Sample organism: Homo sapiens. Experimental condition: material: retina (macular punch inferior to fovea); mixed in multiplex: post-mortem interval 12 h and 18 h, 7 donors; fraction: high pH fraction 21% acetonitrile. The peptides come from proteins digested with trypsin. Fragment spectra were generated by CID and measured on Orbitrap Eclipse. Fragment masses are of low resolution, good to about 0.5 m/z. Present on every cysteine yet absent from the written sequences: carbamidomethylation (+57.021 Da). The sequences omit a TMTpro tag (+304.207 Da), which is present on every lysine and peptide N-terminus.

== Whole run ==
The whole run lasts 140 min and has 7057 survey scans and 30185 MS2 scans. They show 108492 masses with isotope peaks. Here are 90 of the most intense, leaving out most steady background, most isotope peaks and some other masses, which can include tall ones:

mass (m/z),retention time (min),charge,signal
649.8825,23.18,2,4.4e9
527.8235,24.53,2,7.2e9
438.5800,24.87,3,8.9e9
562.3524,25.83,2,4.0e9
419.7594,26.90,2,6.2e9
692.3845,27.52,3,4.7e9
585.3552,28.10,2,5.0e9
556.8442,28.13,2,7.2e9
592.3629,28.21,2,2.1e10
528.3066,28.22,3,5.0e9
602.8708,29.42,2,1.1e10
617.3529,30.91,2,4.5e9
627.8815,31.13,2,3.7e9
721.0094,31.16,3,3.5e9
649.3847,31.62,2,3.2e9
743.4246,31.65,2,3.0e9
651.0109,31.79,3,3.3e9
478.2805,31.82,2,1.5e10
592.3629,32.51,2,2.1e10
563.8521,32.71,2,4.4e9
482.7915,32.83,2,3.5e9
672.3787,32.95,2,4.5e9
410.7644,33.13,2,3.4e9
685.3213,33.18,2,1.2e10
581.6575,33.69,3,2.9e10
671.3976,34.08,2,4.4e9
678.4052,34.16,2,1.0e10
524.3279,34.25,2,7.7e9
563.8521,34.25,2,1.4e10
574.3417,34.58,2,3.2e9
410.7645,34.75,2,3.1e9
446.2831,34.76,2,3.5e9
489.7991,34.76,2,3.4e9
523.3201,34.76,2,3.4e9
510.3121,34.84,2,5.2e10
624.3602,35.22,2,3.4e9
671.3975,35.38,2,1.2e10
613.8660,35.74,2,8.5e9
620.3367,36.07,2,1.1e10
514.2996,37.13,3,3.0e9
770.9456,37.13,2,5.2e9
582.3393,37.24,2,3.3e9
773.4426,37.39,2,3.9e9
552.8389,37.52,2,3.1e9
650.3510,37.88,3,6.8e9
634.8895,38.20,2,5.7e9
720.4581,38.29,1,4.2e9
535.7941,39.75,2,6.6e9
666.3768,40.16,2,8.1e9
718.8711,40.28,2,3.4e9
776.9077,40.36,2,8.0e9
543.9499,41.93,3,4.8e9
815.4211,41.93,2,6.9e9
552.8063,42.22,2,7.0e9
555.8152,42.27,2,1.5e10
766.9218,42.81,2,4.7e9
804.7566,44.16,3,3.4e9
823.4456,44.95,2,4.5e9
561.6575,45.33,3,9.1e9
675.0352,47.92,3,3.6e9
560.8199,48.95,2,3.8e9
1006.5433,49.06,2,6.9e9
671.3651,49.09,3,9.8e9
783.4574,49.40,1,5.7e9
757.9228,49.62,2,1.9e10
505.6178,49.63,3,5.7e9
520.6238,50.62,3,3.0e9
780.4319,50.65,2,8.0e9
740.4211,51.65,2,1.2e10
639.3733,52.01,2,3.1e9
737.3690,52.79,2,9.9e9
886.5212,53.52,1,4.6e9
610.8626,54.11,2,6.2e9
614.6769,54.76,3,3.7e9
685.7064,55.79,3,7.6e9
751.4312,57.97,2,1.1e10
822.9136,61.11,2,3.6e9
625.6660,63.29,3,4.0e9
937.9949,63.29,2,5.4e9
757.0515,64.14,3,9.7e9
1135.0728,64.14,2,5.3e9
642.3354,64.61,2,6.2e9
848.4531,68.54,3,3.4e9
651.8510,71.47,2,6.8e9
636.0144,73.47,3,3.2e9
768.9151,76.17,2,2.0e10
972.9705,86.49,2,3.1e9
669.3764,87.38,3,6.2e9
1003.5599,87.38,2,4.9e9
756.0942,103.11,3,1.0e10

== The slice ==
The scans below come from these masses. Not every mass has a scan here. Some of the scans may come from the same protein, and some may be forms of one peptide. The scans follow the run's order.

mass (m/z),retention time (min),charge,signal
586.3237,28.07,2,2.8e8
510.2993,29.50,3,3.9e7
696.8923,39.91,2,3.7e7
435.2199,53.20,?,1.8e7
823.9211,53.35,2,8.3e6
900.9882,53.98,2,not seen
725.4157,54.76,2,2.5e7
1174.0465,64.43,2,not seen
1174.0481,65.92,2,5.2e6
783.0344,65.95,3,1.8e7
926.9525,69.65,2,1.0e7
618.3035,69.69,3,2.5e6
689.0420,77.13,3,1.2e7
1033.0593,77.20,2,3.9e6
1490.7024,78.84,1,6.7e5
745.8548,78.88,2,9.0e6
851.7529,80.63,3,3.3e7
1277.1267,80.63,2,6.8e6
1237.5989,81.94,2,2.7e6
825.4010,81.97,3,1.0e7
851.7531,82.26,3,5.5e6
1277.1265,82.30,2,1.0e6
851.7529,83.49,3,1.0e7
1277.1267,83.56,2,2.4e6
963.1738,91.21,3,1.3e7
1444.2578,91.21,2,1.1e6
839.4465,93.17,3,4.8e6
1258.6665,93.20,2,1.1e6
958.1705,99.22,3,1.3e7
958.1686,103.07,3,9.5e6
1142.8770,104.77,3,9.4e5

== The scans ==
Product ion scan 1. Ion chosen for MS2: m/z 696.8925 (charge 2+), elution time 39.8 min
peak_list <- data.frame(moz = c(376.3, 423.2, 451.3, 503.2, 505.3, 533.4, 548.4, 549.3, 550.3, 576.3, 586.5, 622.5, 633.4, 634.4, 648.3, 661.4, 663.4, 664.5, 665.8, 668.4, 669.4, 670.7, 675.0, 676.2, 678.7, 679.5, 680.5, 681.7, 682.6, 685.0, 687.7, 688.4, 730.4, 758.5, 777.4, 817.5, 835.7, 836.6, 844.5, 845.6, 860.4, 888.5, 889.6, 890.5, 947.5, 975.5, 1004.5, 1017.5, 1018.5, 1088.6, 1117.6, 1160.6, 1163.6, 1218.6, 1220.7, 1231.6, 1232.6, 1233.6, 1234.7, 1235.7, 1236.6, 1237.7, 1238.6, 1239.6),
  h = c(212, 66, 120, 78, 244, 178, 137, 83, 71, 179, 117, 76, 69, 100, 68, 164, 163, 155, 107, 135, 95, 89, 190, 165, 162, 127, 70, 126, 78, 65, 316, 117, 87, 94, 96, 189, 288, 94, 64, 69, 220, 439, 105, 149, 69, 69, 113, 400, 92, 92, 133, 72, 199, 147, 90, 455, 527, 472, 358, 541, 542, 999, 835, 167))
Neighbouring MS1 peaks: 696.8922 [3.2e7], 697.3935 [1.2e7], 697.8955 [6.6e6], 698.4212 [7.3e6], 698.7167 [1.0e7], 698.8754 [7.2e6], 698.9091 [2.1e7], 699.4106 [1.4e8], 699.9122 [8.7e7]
Peptide matches:
1. AEASGGLGGLTR, probability 99%
From: Threonine--tRNA ligase, mitochondrial (TARS2, Q9BW92)
Fragment ions: y(5) = 503.2; y(8) = 730.4; y(9) = 817.5; y(10) = 888.5; y(11) = 1017.5; b(1) = 376.3; b(2) = 505.3; b(3) = 576.3; b(4) = 663.4; b(6) = 777.4; b(7) = 890.5; b(8) = 947.5; b(9) = 1004.5; b(10) = 1117.6; b(11) = 1218.6; a(3) = 548.4; parent-H2O++ = 687.7; y(10) isotope = 889.6; y(11) isotope = 1018.5

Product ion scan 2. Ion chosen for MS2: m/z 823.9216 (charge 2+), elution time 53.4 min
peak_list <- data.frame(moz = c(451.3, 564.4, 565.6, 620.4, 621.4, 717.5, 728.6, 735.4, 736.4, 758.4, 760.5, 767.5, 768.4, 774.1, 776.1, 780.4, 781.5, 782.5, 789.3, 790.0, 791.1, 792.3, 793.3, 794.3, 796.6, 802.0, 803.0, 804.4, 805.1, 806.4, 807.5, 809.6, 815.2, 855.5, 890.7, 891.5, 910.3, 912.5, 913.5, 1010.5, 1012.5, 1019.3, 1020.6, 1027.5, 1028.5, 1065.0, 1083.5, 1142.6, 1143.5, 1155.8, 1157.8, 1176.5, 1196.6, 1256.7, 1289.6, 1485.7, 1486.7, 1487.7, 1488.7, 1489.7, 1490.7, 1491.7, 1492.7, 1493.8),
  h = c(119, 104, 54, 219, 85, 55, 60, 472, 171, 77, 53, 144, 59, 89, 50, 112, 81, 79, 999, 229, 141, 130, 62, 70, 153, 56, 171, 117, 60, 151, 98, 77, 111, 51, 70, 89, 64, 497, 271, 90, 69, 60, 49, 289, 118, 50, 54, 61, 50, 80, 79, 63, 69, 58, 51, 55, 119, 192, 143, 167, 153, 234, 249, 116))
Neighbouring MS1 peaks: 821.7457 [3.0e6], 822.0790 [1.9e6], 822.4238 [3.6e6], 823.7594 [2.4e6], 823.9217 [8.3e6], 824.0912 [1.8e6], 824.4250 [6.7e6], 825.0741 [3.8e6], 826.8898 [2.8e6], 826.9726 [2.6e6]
Peptide matches:
1. SLDN(deam)GGYYISPR, probability 75%
2. another sequence or form, probability 25%
From: Tyrosine-protein kinase Lyn (LYN, P07948), if the peptide is right
Fragment ions: y(7) = 855.5; y(8) = 912.5; y(9) = 1027.5; y(10) = 1142.6; b(3) = 620.4; b(4) = 735.4; b(7) = 1012.5; y(6)-H2O = 780.4; y(9)-NH3 = 1010.5; parent-H2O++ = 815.2; b(3) isotope = 621.4; b(4) isotope = 736.4; y(8) isotope = 913.5; y(9) isotope = 1028.5; y(10) isotope = 1143.5

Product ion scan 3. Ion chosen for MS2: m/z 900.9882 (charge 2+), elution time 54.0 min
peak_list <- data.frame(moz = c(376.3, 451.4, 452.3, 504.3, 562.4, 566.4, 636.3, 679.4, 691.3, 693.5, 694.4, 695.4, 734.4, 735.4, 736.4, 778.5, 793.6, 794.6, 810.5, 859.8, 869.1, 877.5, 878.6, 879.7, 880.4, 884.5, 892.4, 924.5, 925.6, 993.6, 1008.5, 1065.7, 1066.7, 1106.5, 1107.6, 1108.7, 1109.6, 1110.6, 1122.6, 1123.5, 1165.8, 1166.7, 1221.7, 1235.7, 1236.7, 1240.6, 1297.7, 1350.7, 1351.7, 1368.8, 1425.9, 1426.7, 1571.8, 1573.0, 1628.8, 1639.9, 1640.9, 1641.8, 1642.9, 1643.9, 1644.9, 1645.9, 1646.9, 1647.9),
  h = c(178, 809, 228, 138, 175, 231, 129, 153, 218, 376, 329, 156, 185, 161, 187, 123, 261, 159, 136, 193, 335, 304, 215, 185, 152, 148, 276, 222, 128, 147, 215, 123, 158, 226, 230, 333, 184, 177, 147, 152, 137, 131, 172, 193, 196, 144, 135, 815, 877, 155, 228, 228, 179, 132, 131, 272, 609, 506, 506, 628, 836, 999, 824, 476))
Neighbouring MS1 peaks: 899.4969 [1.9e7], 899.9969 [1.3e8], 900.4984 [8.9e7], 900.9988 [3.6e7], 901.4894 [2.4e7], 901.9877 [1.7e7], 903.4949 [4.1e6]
Peptide matches:
1. AGEESVMNLDK, probability 99%
From: Succinate dehydrogenase [ubiquinone] flavoprotein subunit, mitochondrial (SDHA, P31040)
Fragment ions: y(1) = 451.4; y(2) = 566.4; y(3) = 679.4; y(4) = 793.6; y(5) = 924.5; y(9) = 1368.8; y(10) = 1425.9; b(1) = 376.3; b(3) = 562.4; b(4) = 691.3; b(5) = 778.5; b(6) = 877.5; b(7) = 1008.5; b(8) = 1122.6; b(9) = 1235.7; b(10) = 1350.7; y(8)-H2O = 1221.7; parent-H2O++ = 892.4; y(1) isotope = 452.3; y(4) isotope = 794.6; b(6) isotope = 878.6; y(5) isotope = 925.6; y(10) isotope = 1426.7

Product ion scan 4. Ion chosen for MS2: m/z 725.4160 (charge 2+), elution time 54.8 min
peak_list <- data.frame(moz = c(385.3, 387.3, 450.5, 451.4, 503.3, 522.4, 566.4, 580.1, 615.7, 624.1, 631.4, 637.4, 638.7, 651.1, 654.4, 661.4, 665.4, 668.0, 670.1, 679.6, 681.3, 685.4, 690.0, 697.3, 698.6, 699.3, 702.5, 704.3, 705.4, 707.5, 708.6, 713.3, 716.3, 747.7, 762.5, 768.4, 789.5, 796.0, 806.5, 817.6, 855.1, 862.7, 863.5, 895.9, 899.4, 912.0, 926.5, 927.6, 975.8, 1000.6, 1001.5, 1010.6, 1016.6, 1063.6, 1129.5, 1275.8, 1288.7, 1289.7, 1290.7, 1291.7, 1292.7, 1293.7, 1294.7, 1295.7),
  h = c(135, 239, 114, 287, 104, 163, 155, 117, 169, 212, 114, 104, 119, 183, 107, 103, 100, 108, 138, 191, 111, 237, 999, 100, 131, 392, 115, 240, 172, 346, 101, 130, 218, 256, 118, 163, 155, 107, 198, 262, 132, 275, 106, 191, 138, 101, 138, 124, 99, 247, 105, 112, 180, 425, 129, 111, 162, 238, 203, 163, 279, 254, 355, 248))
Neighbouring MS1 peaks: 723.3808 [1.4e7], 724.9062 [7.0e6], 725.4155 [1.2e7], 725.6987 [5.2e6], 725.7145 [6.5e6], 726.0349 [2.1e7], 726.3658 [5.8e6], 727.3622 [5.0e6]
Peptide matches:
1. ESLQSVDVLR, probability 90%
From: Dihydroxyacetone phosphate acyltransferase (GNPAT, O15228)
Fragment ions: y(3) = 387.3; y(9) = 1016.6; b(4) = 762.5; b(7) = 1063.6; b(9) = 1275.8; b(2)-H2O = 503.3; parent-H2O++ = 716.3

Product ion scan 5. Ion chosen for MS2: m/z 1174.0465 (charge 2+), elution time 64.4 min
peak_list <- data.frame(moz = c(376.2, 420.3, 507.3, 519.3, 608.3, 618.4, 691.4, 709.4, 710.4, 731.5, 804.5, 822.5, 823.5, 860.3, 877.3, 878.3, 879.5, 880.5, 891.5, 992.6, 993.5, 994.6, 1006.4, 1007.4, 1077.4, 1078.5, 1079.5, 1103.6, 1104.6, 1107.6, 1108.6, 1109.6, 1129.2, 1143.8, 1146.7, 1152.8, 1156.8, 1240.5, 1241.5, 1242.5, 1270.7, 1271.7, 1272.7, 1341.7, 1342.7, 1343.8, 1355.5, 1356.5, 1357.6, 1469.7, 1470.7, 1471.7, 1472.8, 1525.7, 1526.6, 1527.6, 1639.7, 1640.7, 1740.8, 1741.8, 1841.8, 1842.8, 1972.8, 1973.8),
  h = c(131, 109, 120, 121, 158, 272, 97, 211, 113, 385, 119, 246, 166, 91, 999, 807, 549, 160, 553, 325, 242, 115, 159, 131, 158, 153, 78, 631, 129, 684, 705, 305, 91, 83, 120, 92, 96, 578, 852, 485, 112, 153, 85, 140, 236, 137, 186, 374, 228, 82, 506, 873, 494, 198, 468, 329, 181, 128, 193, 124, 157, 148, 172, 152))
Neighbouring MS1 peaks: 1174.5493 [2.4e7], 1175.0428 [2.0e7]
Peptide matches:
1. AMTTLGIDYAEPSCADDGR, probability 99%
From: Guanine nucleotide-binding protein G(t) subunit alpha-2 (GNAT2, P19087)
Fragment ions: y(8) = 877.3; y(9) = 1006.4; y(10) = 1077.4; y(11) = 1240.5; y(12) = 1355.5; y(14) = 1525.7; b(1) = 376.2; b(2) = 507.3; b(3) = 608.3; b(4) = 709.4; b(5) = 822.5; b(7) = 992.6; b(8) = 1107.6; b(9) = 1270.7; b(10) = 1341.7; b(11) = 1470.7; y(8)-NH3 = 860.3; b(4)-H2O = 691.4; b(5)-H2O = 804.5; b(4) isotope = 710.4; b(5) isotope = 823.5; b(7) isotope = 993.5; y(9) isotope = 1007.4

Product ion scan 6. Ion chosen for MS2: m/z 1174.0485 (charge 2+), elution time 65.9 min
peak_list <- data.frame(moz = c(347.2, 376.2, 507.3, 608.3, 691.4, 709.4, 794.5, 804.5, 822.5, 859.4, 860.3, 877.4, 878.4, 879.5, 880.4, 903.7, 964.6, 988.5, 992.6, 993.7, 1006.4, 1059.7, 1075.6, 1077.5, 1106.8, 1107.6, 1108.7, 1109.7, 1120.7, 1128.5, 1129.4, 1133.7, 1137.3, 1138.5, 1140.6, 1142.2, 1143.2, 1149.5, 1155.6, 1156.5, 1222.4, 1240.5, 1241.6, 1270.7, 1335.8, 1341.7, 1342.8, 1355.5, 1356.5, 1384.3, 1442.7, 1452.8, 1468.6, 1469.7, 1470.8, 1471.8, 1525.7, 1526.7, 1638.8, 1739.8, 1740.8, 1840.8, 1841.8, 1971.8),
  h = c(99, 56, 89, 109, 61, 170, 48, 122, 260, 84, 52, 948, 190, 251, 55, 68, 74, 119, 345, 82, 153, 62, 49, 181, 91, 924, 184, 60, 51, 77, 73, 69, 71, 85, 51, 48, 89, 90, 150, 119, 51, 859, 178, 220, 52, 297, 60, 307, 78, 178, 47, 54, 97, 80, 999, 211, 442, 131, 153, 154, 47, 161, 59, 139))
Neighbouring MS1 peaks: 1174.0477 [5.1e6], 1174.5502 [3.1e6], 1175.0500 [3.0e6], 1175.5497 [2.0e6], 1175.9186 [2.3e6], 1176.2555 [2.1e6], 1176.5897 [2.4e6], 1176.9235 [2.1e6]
The same precursor as scan 5, but 2 min later. The peaks in common include that scan's b(10), b(11), y(8), y(9), y(10), y(11), y(12) and y(14).
Peptide matches:
1. AMTTLGIDYAEPSCADDGR, probability 99%
From: Guanine nucleotide-binding protein G(t) subunit alpha-2 (GNAT2, P19087)
Fragment ions: y(3) = 347.2; y(8) = 877.4; y(9) = 1006.4; y(10) = 1077.5; y(11) = 1240.5; y(12) = 1355.5; y(13) = 1468.6; y(14) = 1525.7; y(15) = 1638.8; y(16) = 1739.8; y(17) = 1840.8; y(18) = 1971.8; b(1) = 376.2; b(2) = 507.3; b(3) = 608.3; b(4) = 709.4; b(5) = 822.5; b(6) = 879.5; b(7) = 992.6; b(8) = 1107.6; b(9) = 1270.7; b(10) = 1341.7; b(11) = 1470.8; y(8)-H2O = 859.4; y(9)-H2O = 988.5; y(11)-H2O = 1222.4; b(4)-H2O = 691.4; b(5)-H2O = 804.5; b(11)-H2O = 1452.8; a(5) = 794.5; a(7) = 964.6; a(11) = 1442.7; y(8) isotope = 878.4; b(6) isotope = 880.4; b(7) isotope = 993.7; b(8) isotope = 1108.7; y(11) isotope = 1241.6; b(10) isotope = 1342.8; y(12) isotope = 1356.5; y(13) isotope = 1469.7; b(11) isotope = 1471.8; y(14) isotope = 1526.7; y(16) isotope = 1740.8; y(17) isotope = 1841.8

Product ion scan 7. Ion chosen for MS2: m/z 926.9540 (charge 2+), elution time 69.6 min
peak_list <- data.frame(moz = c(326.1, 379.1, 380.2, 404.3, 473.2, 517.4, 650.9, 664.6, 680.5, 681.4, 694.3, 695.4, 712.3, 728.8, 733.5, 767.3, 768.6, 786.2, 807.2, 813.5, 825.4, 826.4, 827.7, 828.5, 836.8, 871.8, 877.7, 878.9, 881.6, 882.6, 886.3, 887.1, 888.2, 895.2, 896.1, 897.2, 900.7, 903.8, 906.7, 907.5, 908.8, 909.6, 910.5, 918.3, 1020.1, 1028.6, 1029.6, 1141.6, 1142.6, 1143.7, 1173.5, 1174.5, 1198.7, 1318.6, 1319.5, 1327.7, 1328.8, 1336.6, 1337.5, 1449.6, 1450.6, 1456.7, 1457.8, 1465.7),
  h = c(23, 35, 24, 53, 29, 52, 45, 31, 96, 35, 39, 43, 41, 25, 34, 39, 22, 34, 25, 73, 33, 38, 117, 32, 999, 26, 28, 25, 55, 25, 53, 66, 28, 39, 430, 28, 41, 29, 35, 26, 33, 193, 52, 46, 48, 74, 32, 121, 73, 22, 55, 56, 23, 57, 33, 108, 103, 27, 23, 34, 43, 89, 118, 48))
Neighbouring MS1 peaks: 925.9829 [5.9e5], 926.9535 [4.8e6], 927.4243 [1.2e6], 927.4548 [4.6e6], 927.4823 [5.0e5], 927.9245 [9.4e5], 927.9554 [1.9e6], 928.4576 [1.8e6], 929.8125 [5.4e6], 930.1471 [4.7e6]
Peptide matches:
1. VLYSNM(ox)LGEENTY, probability 99%
From: Solute carrier family 25 member 3 (SLC25A3, Q00325)
Fragment ions: y(6) = 712.3; y(7) = 825.4; y(10) = 1173.5; y(11) = 1336.6; y(12) = 1449.6; b(1) = 404.3; b(2) = 517.4; b(3) = 680.5; b(5) = 881.6; b(6) = 1028.6; b(7) = 1141.6; b(8) = 1198.7; b(9) = 1327.7; b(10) = 1456.7; y(3)-H2O = 379.1; y(6)-H2O = 694.3; y(11)-H2O = 1318.6; b(3) isotope = 681.4; b(5) isotope = 882.6; b(6) isotope = 1029.6; b(7) isotope = 1142.6; b(9) isotope = 1328.8; y(11) isotope = 1337.5

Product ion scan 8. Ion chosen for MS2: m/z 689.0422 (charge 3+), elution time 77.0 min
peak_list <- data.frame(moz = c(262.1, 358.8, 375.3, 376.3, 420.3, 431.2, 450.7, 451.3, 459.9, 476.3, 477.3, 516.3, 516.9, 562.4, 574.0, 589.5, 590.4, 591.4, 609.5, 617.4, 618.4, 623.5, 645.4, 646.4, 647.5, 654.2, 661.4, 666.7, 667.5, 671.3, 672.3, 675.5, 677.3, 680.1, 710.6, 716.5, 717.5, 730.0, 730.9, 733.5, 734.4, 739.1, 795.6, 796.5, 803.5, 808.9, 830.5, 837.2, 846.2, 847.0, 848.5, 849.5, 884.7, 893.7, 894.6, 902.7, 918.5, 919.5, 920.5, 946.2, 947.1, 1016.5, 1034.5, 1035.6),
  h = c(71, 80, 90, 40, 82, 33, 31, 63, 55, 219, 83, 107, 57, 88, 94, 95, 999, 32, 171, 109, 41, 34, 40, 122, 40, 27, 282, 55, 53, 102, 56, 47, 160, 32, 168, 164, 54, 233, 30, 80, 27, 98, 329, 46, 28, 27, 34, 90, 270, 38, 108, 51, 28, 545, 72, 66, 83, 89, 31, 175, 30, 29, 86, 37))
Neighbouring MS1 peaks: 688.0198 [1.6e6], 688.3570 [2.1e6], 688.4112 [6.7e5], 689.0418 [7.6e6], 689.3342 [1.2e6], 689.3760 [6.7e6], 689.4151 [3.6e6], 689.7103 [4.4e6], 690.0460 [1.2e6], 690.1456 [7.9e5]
Peptide matches:
1. AAGLVSDLDADSGLTLSR, probability 99%
From: Threonine--tRNA ligase, mitochondrial (TARS2, Q9BW92)
Fragment ions: y(2) = 262.1; y(3) = 375.3; y(4) = 476.3; y(5) = 589.5; y(6) = 646.4; y(7) = 733.5; y(8) = 848.5; y(9) = 919.5; y(10) = 1034.5; y(13)++ = 675.5; b(4) = 617.4; b(5) = 716.5; b(6) = 803.5; b(7) = 918.5; b(8)++ = 516.3; b(9)++ = 574.0; b(10)++ = 609.5; b(12)++ = 710.6; b(13)++ = 739.1; b(14)++ = 795.6; b(15)++ = 846.2; b(17)++ = 946.2; y(8)-H2O = 830.5; y(10)-H2O = 1016.5; b(13)-H2O++ = 730.0; b(16)-H2O++ = 893.7; b(15)-H2O++ or y(17)-NH3++ = 837.2; y(4) isotope = 477.3; b(4) isotope = 618.4; y(6) isotope = 647.5; b(5) isotope = 717.5; y(7) isotope = 734.4; y(8) isotope = 849.5; y(9) isotope = 920.5; y(10) isotope = 1035.6

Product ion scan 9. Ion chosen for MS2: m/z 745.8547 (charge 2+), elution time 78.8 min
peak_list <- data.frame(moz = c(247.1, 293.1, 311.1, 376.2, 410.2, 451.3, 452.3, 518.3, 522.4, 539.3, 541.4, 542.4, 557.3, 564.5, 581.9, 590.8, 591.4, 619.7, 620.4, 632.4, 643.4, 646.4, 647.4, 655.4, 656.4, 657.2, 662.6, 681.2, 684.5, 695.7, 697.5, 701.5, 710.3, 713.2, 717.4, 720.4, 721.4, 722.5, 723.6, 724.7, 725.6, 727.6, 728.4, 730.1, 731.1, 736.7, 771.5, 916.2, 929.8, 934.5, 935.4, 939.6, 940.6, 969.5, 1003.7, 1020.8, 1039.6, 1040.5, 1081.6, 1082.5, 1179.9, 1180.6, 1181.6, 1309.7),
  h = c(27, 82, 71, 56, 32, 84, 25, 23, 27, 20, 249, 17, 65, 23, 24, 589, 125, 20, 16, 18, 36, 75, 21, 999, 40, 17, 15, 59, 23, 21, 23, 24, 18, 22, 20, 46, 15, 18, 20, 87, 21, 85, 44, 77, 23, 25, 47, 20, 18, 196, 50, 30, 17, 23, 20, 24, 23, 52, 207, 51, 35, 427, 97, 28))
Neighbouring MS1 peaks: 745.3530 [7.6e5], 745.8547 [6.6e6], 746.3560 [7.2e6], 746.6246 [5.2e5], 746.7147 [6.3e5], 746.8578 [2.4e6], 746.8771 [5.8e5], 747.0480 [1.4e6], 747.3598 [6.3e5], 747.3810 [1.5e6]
Peptide matches:
1. YDTSYFVEY, probability 99%
From: Succinate dehydrogenase [ubiquinone] flavoprotein subunit, mitochondrial (SDHA, P31040)
Fragment ions: y(2) = 311.1; y(3) = 410.2; y(4) = 557.3; y(5) = 720.4; b(3) = 684.5; b(4) = 771.5; b(5) = 934.5; b(6) = 1081.6; b(7) = 1180.6; b(8) = 1309.7; y(2)-H2O = 293.1; y(5) isotope = 721.4; b(5) isotope = 935.4; b(6) isotope = 1082.5; b(7) isotope = 1181.6

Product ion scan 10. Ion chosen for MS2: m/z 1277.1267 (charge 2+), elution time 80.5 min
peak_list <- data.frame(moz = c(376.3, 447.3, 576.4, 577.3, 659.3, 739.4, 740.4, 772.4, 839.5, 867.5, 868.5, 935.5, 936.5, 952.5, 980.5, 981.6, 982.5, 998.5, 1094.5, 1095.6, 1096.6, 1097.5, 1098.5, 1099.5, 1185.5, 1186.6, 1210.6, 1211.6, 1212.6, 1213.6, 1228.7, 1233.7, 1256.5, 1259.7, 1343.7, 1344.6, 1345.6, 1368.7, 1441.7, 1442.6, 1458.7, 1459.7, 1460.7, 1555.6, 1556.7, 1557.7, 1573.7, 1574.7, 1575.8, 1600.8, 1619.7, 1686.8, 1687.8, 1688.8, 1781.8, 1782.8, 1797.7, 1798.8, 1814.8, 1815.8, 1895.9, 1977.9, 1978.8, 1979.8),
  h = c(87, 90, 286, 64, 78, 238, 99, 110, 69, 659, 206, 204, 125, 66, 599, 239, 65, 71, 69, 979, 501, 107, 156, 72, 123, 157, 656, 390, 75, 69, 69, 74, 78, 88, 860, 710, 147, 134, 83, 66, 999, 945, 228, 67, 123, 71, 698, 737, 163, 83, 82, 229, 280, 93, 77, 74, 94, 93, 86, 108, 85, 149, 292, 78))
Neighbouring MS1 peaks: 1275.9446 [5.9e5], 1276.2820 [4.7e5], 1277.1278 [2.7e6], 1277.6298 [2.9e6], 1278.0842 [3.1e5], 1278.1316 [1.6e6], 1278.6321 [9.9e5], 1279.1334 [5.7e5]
Peptide matches:
1. AAEYQLN(deam)DSASYYLNQLER, probability 98%
From: Guanine nucleotide-binding protein G(t) subunit alpha-2 (GNAT2, P19087)
Fragment ions: y(5) = 659.3; y(6) = 772.4; y(7) = 935.5; y(8) = 1098.5; y(9) = 1185.5; y(10) = 1256.5; y(11) = 1343.7; y(12) = 1458.7; y(13) = 1573.7; y(14) = 1686.8; y(15) = 1814.8; y(16) = 1977.9; b(1) = 376.3; b(2) = 447.3; b(3) = 576.4; b(4) = 739.4; b(5) = 867.5; b(6) = 980.5; b(7) = 1095.6; b(8) = 1210.6; b(10) = 1368.7; b(13) = 1781.8; y(12)-NH3 = 1441.7; y(13)-H2O = 1555.6; y(13)-NH3 = 1556.7; y(15)-NH3 = 1797.7; b(12)-H2O = 1600.8; a(5) = 839.5; a(6) = 952.5; b(3) isotope = 577.3; b(4) isotope = 740.4; b(5) isotope = 868.5; y(7) isotope = 936.5; b(6) isotope = 981.6; b(7) isotope = 1096.6; y(8) isotope = 1099.5; b(8) isotope = 1211.6; y(11) isotope = 1344.6; y(12)-NH3 isotope = 1442.6; y(12) isotope = 1459.7; y(13)-NH3 isotope = 1557.7; y(13) isotope = 1574.7; y(14) isotope = 1687.8; b(13) isotope = 1782.8; y(15)-NH3 isotope = 1798.8; y(15) isotope = 1815.8

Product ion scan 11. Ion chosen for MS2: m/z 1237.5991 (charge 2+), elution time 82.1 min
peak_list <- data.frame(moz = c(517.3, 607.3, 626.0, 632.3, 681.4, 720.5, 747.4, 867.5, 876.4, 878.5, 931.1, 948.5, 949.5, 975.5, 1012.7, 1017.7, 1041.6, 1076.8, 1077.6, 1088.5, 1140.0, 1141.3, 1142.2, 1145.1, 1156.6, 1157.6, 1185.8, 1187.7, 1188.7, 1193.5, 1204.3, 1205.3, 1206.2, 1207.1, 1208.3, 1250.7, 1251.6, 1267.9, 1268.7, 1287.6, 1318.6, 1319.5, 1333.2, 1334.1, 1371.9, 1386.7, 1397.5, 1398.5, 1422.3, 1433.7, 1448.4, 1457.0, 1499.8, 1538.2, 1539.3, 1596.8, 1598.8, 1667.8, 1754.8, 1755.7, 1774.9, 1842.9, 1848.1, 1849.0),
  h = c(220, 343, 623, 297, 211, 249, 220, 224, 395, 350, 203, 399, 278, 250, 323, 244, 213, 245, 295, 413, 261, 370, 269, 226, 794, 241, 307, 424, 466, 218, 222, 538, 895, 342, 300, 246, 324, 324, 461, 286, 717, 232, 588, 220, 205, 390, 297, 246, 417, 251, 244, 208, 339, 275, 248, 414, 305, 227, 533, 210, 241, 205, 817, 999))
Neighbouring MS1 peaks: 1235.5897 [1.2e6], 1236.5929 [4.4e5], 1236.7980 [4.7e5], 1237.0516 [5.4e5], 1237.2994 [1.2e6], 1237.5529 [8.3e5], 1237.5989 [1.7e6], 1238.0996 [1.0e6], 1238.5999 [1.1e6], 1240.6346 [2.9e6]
Peptide matches:
1. CAALSAYDMVLVEDDEVNR, probability 99%
From: Guanine nucleotide-binding protein G(t) subunit alpha-2 (GNAT2, P19087)
Fragment ions: y(4) = 517.3; y(5) = 632.3; y(6) = 747.4; y(7) = 876.4; y(8) = 975.5; y(9) = 1088.5; y(10) = 1187.7; y(11) = 1318.6; y(12) = 1433.7; y(13) = 1596.8; y(14) = 1667.8; y(15) = 1754.8; b(3) = 607.3; b(4) = 720.5; b(6) = 878.5; b(7) = 1041.6; b(8) = 1156.6; b(9) = 1287.6; b(10) = 1386.7; b(11) = 1499.8; b(12) = 1598.8; b(14) = 1842.9; b(8) isotope = 1157.6; y(11) isotope = 1319.5; y(15) isotope = 1755.7

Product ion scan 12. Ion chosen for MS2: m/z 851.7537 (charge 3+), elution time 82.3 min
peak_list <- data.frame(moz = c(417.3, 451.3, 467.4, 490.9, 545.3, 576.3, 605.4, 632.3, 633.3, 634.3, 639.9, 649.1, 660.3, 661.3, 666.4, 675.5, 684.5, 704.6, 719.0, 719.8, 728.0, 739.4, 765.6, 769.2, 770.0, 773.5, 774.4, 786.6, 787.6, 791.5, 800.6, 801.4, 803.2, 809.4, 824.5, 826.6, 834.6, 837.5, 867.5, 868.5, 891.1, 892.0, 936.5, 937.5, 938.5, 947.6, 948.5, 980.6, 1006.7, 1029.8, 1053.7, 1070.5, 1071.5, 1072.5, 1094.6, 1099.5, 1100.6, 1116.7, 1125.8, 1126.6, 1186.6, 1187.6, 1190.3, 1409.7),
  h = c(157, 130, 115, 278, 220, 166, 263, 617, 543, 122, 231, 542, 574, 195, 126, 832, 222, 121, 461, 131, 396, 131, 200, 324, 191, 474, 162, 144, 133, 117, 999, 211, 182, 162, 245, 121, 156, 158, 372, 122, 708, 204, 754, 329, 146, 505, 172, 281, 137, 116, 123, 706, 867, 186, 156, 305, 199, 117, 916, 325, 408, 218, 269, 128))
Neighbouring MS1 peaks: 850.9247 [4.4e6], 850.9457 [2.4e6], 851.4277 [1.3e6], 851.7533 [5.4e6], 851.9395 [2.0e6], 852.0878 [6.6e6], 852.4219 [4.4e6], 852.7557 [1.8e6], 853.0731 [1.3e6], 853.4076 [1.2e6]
The same neutral mass as scan 10, in a different charge state, but 2 min later. A modification may sit on another residue here, which would move the fragments between the two sites. The peaks in common include that scan's b(3), b(4), b(5) and b(6).
Peptide matches:
1. AAEYQLNDSASYYLN(deam)QLER, probability 95%
From: Guanine nucleotide-binding protein G(t) subunit alpha-2 (GNAT2, P19087)
Fragment ions: y(3) = 417.3; y(4) = 545.3; y(5) = 660.3; y(6) = 773.5; y(7) = 936.5; y(8) = 1099.5; y(9) = 1186.6; b(3) = 576.3; b(4) = 739.4; b(5) = 867.5; b(6) = 980.6; b(7) = 1094.6; b(9)++ = 649.1; b(10)++ = 684.5; b(11)++ = 728.0; b(12)++ = 809.4; b(13)++ = 891.1; b(14)++ = 947.6; b(17)++ = 1125.8; b(18)++ = 1190.3; b(9)-H2O++ = 639.9; b(10)-H2O++ = 675.5; b(11)-H2O++ = 719.0; b(12)-H2O++ = 800.6; b(17)-H2O++ = 1116.7; y(5) isotope = 661.3; y(6) isotope = 774.4; b(5) isotope = 868.5; y(7) isotope = 937.5; y(8) isotope = 1100.6; y(9) isotope = 1187.6

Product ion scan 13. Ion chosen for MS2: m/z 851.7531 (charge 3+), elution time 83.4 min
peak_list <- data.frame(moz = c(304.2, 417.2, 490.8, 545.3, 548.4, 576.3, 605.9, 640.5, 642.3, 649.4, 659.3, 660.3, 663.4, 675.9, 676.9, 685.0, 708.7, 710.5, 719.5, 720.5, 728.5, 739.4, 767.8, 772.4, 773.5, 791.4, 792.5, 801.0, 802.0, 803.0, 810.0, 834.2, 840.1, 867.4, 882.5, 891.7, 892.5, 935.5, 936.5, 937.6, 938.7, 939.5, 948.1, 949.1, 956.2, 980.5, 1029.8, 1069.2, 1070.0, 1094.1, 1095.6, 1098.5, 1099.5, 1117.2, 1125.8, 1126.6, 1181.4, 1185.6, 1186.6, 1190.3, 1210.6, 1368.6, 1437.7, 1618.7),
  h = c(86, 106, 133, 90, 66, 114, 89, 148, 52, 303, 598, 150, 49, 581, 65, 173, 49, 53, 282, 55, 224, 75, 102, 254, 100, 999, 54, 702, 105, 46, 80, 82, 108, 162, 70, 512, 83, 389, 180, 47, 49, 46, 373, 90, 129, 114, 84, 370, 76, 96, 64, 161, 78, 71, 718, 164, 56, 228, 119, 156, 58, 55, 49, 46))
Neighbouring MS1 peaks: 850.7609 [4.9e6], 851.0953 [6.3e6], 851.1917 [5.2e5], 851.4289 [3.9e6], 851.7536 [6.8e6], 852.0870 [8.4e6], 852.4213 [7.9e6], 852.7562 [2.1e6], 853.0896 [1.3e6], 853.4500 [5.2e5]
The same neutral mass as scan 10, at another charge, but 3 min later. Shared peaks include that scan's b(7), b(8), b(10), y(5), y(6), y(7), y(8) and y(9).
Peptide matches:
1. AAEYQLN(deam)DSASYYLNQLER, probability 99%
From: Guanine nucleotide-binding protein G(t) subunit alpha-2 (GNAT2, P19087)
Fragment ions: y(2) = 304.2; y(3) = 417.2; y(4) = 545.3; y(5) = 659.3; y(6) = 772.4; y(7) = 935.5; y(8) = 1098.5; y(9) = 1185.6; b(3) = 576.3; b(4) = 739.4; b(5) = 867.4; b(6) = 980.5; b(6)++ = 490.8; b(7) = 1095.6; b(8) = 1210.6; b(8)++ = 605.9; b(9)++ = 649.4; b(10) = 1368.6; b(10)++ = 685.0; b(11)++ = 728.5; b(12) = 1618.7; b(12)++ = 810.0; b(13)++ = 891.7; b(14)++ = 948.1; b(16)++ = 1069.2; b(17)++ = 1125.8; b(18)++ = 1190.3; y(5)-NH3 = 642.3; y(11)-H2O++ = 663.4; b(9)-H2O++ = 640.5; b(10)-H2O++ = 675.9; b(11)-H2O = 1437.7; b(11)-H2O++ = 719.5; b(12)-H2O++ = 801.0; b(13)-H2O++ = 882.5; a(3) = 548.4; y(5) isotope = 660.3; y(6) isotope = 773.5; y(7) isotope = 936.5; y(8) isotope = 1099.5; y(9) isotope = 1186.6

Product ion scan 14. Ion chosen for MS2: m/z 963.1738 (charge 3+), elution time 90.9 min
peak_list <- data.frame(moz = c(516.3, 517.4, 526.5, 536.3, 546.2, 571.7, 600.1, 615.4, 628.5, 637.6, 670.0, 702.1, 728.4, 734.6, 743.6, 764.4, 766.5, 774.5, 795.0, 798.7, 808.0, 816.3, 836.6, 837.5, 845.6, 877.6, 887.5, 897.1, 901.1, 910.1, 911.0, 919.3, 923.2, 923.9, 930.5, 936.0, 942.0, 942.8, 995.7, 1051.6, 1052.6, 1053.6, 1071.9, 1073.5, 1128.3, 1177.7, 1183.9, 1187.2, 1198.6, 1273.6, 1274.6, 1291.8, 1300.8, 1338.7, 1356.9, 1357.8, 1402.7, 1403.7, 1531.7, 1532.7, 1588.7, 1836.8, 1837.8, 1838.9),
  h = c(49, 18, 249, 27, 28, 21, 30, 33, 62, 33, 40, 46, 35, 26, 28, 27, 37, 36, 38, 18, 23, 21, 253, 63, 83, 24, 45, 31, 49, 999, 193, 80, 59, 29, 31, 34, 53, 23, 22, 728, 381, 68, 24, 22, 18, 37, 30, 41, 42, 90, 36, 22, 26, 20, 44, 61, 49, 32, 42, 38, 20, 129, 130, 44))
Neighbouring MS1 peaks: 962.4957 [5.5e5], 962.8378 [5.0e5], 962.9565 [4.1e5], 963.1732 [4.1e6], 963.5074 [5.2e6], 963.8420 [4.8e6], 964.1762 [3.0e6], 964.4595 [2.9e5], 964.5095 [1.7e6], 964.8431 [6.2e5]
Peptide matches:
1. QLNNLADSIEEGTM(ox)PPELVEVIR, probability 99%
From: Guanine nucleotide-binding protein G(t) subunit alpha-2 (GNAT2, P19087)
Fragment ions: y(4) = 516.3; y(5) = 615.4; y(6) = 728.4; y(9) = 1051.6; y(9)++ = 526.5; y(10) = 1198.6; y(14)++ = 808.0; b(2) = 546.2; b(4) = 774.5; b(5) = 887.5; b(7) = 1073.5; b(9) = 1273.6; b(10) = 1402.7; b(11) = 1531.7; b(11)++ = 766.5; b(12) = 1588.7; b(12)++ = 795.0; b(13)++ = 845.6; b(14) = 1836.8; b(14)++ = 919.3; b(21)++ = 1300.8; y(12)-H2O = 1338.7; b(13)-H2O++ = 836.6; b(14)-H2O++ = 910.1; y(4) isotope = 517.4; y(9) isotope = 1052.6; b(9) isotope = 1274.6; b(10) isotope = 1403.7; b(11) isotope = 1532.7; b(14) isotope = 1837.8

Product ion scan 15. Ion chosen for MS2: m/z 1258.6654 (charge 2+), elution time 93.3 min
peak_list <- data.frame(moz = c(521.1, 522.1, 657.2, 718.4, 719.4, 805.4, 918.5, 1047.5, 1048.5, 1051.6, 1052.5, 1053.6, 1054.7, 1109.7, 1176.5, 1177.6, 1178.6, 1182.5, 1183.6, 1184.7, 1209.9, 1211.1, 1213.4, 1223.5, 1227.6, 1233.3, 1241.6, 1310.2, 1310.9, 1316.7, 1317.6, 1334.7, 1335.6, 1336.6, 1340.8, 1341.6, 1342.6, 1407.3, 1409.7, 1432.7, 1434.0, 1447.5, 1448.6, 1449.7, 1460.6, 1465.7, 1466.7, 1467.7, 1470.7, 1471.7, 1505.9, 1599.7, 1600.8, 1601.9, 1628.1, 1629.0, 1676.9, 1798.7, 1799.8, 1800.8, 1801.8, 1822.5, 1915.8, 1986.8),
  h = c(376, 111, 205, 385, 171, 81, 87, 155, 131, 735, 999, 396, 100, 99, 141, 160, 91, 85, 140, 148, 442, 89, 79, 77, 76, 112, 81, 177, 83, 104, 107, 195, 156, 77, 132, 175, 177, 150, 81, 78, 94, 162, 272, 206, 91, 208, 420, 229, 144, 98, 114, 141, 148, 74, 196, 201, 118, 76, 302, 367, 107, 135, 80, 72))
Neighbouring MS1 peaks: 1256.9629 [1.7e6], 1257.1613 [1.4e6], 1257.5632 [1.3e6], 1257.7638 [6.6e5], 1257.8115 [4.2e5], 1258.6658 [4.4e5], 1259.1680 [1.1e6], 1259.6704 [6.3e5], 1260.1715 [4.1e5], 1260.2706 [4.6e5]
Peptide matches:
1. NLADSIEEGTMPPELVEVIR, probability 90%
From: Guanine nucleotide-binding protein G(t) subunit alpha-2 (GNAT2, P19087)
Fragment ions: y(9) = 1051.6; y(10) = 1182.5; y(12) = 1340.8; y(16) = 1798.7; b(4) = 718.4; b(5) = 805.4; b(6) = 918.5; b(7) = 1047.5; b(8) = 1176.5; b(10) = 1334.7; b(11) = 1465.7; b(10)-H2O = 1316.7; b(10)-NH3 = 1317.6; b(11)-NH3 = 1448.6; b(4) isotope = 719.4; b(7) isotope = 1048.5; b(10) isotope = 1335.6; b(11)-NH3 isotope = 1449.7

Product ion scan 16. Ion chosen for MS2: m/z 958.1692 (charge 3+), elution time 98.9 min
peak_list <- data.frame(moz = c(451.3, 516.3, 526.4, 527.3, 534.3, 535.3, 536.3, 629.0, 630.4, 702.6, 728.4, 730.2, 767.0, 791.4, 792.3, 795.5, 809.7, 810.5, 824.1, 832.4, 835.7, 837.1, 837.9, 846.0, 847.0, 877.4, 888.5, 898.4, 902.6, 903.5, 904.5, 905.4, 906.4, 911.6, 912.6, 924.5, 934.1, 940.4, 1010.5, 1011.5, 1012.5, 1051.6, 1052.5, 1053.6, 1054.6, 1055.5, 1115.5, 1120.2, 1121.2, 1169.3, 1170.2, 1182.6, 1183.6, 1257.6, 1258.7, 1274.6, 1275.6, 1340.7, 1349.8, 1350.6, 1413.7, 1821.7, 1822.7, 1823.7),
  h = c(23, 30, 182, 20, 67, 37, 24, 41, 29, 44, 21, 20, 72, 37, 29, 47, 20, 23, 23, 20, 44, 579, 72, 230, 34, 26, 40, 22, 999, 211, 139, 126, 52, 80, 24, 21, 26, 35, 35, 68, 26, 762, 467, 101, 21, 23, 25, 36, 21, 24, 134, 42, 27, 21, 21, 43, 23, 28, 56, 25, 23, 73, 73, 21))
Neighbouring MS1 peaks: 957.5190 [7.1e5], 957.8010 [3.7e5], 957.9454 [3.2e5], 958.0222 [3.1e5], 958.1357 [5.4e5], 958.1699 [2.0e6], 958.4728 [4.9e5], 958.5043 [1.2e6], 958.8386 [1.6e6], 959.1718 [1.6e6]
Peptide matches:
1. QLN(deam)NLADSIEEGTMPPELVEVIR, probability 45%
2. QLNN(deam)LADSIEEGTMPPELVEVIR, probability 40%
3. another sequence or form, probability 15%
Same sequence; the site is what is uncertain.
From: Guanine nucleotide-binding protein G(t) subunit alpha-2 (GNAT2, P19087)
Fragment ions for the leading candidate: y(4) = 516.3; y(6) = 728.4; y(9) = 1051.6; y(9)++ = 526.4; y(10) = 1182.6; b(5) = 888.5; b(9) = 1274.6; b(11)++ = 767.0; b(12)++ = 795.5; b(13)++ = 846.0; b(14) = 1821.7; b(14)++ = 911.6; b(22)++ = 1349.8; b(9)-NH3 = 1257.6; b(13)-H2O++ = 837.1; b(14)-H2O++ = 902.6; b(19)-H2O++ = 1170.2; y(9) isotope = 1052.5; y(10) isotope = 1183.6; b(9) isotope = 1275.6; b(14) isotope = 1822.7

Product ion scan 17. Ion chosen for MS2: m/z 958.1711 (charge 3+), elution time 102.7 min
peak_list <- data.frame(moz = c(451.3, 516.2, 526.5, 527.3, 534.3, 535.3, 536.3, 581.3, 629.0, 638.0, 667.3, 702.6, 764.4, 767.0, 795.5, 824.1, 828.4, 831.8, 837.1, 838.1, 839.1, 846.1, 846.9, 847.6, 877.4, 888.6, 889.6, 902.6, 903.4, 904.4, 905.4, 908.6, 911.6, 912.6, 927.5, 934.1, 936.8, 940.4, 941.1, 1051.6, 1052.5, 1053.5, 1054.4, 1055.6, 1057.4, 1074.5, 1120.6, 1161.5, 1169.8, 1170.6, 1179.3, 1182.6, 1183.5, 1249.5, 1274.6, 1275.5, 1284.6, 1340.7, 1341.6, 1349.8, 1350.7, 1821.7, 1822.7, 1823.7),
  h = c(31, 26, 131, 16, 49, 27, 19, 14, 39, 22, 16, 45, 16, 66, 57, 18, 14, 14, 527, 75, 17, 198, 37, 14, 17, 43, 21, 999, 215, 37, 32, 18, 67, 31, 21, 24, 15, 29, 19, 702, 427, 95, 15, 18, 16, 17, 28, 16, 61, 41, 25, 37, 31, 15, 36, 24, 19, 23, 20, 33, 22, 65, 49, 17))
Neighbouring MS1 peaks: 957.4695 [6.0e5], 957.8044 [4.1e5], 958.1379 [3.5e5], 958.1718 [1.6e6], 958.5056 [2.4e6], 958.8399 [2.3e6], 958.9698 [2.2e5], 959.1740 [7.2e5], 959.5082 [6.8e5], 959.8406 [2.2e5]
Peptide matches:
1. QLN(deam)NLADSIEEGTMPPELVEVIR, probability 40%
2. QLNN(deam)LADSIEEGTMPPELVEVIR, probability 40%
3. another sequence or form, probability 20%
Same sequence; the site is what is uncertain.
From: Guanine nucleotide-binding protein G(t) subunit alpha-2 (GNAT2, P19087)
Fragment ions for the leading candidate: y(4) = 516.2; y(9) = 1051.6; y(9)++ = 526.5; y(10) = 1182.6; b(5) = 888.6; b(7) = 1074.5; b(9) = 1274.6; b(11)++ = 767.0; b(12)++ = 795.5; b(13)++ = 846.1; b(14) = 1821.7; b(14)++ = 911.6; b(19)++ = 1179.3; b(22)++ = 1349.8; b(13)-H2O++ = 837.1; b(14)-H2O++ = 902.6; b(18)-H2O++ = 1120.6; b(5) isotope = 889.6; y(9) isotope = 1052.5; y(10) isotope = 1183.5; b(9) isotope = 1275.5; b(14) isotope = 1822.7

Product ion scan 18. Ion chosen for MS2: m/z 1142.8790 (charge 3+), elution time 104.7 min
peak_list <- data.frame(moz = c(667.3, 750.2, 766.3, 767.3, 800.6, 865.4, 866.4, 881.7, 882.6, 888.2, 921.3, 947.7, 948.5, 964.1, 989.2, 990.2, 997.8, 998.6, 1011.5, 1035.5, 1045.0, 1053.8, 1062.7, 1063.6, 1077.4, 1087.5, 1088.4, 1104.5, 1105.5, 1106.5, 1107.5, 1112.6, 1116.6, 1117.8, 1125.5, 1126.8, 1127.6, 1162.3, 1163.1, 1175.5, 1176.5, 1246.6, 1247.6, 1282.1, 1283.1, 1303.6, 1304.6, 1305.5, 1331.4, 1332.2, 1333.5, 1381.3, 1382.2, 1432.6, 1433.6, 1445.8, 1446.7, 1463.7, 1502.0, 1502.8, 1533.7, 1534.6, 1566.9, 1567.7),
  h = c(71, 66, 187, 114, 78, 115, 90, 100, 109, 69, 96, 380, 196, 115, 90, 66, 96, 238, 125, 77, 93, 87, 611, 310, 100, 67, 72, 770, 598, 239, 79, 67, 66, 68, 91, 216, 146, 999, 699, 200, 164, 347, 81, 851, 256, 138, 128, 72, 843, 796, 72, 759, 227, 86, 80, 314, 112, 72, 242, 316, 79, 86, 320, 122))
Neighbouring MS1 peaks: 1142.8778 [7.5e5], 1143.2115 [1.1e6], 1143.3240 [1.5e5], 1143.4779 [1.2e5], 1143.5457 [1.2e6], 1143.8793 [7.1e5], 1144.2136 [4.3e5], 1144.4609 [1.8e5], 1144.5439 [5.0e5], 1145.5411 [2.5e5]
Peptide matches:
1. GSDWLGDQDAIHYMTEQAPAAVVELENY, probability 99%
From: Succinate dehydrogenase [ubiquinone] flavoprotein subunit, mitochondrial (SDHA, P31040)
Fragment ions: y(5) = 667.3; y(6) = 766.3; y(7) = 865.4; y(10) = 1104.5; y(11) = 1175.5; y(12) = 1303.6; y(13) = 1432.6; y(14) = 1533.7; b(4) = 750.2; b(7) = 1035.5; b(12)++ = 800.6; b(14)++ = 947.7; b(15)++ = 997.8; b(16)++ = 1062.7; b(17)++ = 1126.8; b(18)++ = 1162.3; b(21)++ = 1282.1; b(22)++ = 1331.4; b(25)++ = 1502.0; y(10)-NH3 = 1087.5; y(6) isotope = 767.3; y(10) isotope = 1105.5; y(11) isotope = 1176.5; y(12) isotope = 1304.6; y(13) isotope = 1433.6; y(14) isotope = 1534.6

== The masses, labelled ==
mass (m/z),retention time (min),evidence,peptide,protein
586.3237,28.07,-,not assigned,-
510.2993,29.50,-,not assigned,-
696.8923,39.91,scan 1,AEASGGLGGLTR,TARS2
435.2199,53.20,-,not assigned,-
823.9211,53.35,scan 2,SLDN(deam)GGYYISPR (uncertain),"LYN, if the peptide is right"
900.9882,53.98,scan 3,AGEESVMNLDK,SDHA
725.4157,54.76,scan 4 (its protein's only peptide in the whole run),ESLQSVDVLR,GNPAT (rests on one peptide)
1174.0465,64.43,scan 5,AMTTLGIDYAEPSCADDGR,GNAT2
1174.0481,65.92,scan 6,AMTTLGIDYAEPSCADDGR,GNAT2
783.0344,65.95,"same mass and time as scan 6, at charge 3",AMTTLGIDYAEPSCADDGR,GNAT2
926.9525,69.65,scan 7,VLYSNM(ox)LGEENTY,SLC25A3
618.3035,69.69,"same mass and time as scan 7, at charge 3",VLYSNM(ox)LGEENTY,SLC25A3
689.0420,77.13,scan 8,AAGLVSDLDADSGLTLSR,TARS2
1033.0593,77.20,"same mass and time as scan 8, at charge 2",AAGLVSDLDADSGLTLSR,TARS2
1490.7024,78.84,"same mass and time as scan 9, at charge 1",YDTSYFVEY,SDHA
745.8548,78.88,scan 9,YDTSYFVEY,SDHA
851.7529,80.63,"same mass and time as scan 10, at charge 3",AAEYQLN(deam)DSASYYLNQLER,GNAT2
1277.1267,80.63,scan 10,AAEYQLN(deam)DSASYYLNQLER,GNAT2
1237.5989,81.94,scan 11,CAALSAYDMVLVEDDEVNR,GNAT2
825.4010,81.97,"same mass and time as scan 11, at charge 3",CAALSAYDMVLVEDDEVNR,GNAT2
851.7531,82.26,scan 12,AAEYQLNDSASYYLN(deam)QLER,GNAT2
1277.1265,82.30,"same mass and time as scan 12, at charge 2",AAEYQLNDSASYYLN(deam)QLER,GNAT2
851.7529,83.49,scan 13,AAEYQLN(deam)DSASYYLNQLER,GNAT2
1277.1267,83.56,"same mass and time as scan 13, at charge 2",AAEYQLN(deam)DSASYYLNQLER,GNAT2
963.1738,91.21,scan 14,QLNNLADSIEEGTM(ox)PPELVEVIR,GNAT2
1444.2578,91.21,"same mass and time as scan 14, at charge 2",QLNNLADSIEEGTM(ox)PPELVEVIR,GNAT2
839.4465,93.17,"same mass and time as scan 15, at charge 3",NLADSIEEGTMPPELVEVIR,GNAT2
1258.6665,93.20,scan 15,NLADSIEEGTMPPELVEVIR,GNAT2
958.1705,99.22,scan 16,QLN(deam)NLADSIEEGTMPPELVEVIR (site uncertain),GNAT2
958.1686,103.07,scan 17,QLN(deam)NLADSIEEGTMPPELVEVIR (site uncertain),GNAT2
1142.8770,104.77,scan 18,GSDWLGDQDAIHYMTEQAPAAVVELENY,SDHA

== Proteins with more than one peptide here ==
- Scans 1 and 8: 2 peptides of Threonine--tRNA ligase, mitochondrial (TARS2, Q9BW92). These scans cover residues 439-450 and 638-655 of its 718 residues.
- Scans 3, 9 and 18: 3 peptides of Succinate dehydrogenase [ubiquinone] flavoprotein subunit, mitochondrial (SDHA, P31040). These scans cover residues 129-156, 211-219 and 488-498 of its 664 residues.
- Scans 5, 6, 10, 11, 12, 13, 14, 15, 16 and 17: 5 peptides of Guanine nucleotide-binding protein G(t) subunit alpha-2 (GNAT2, P19087). These scans cover residues 87-128, 143-161 and 224-242 of its 354 residues.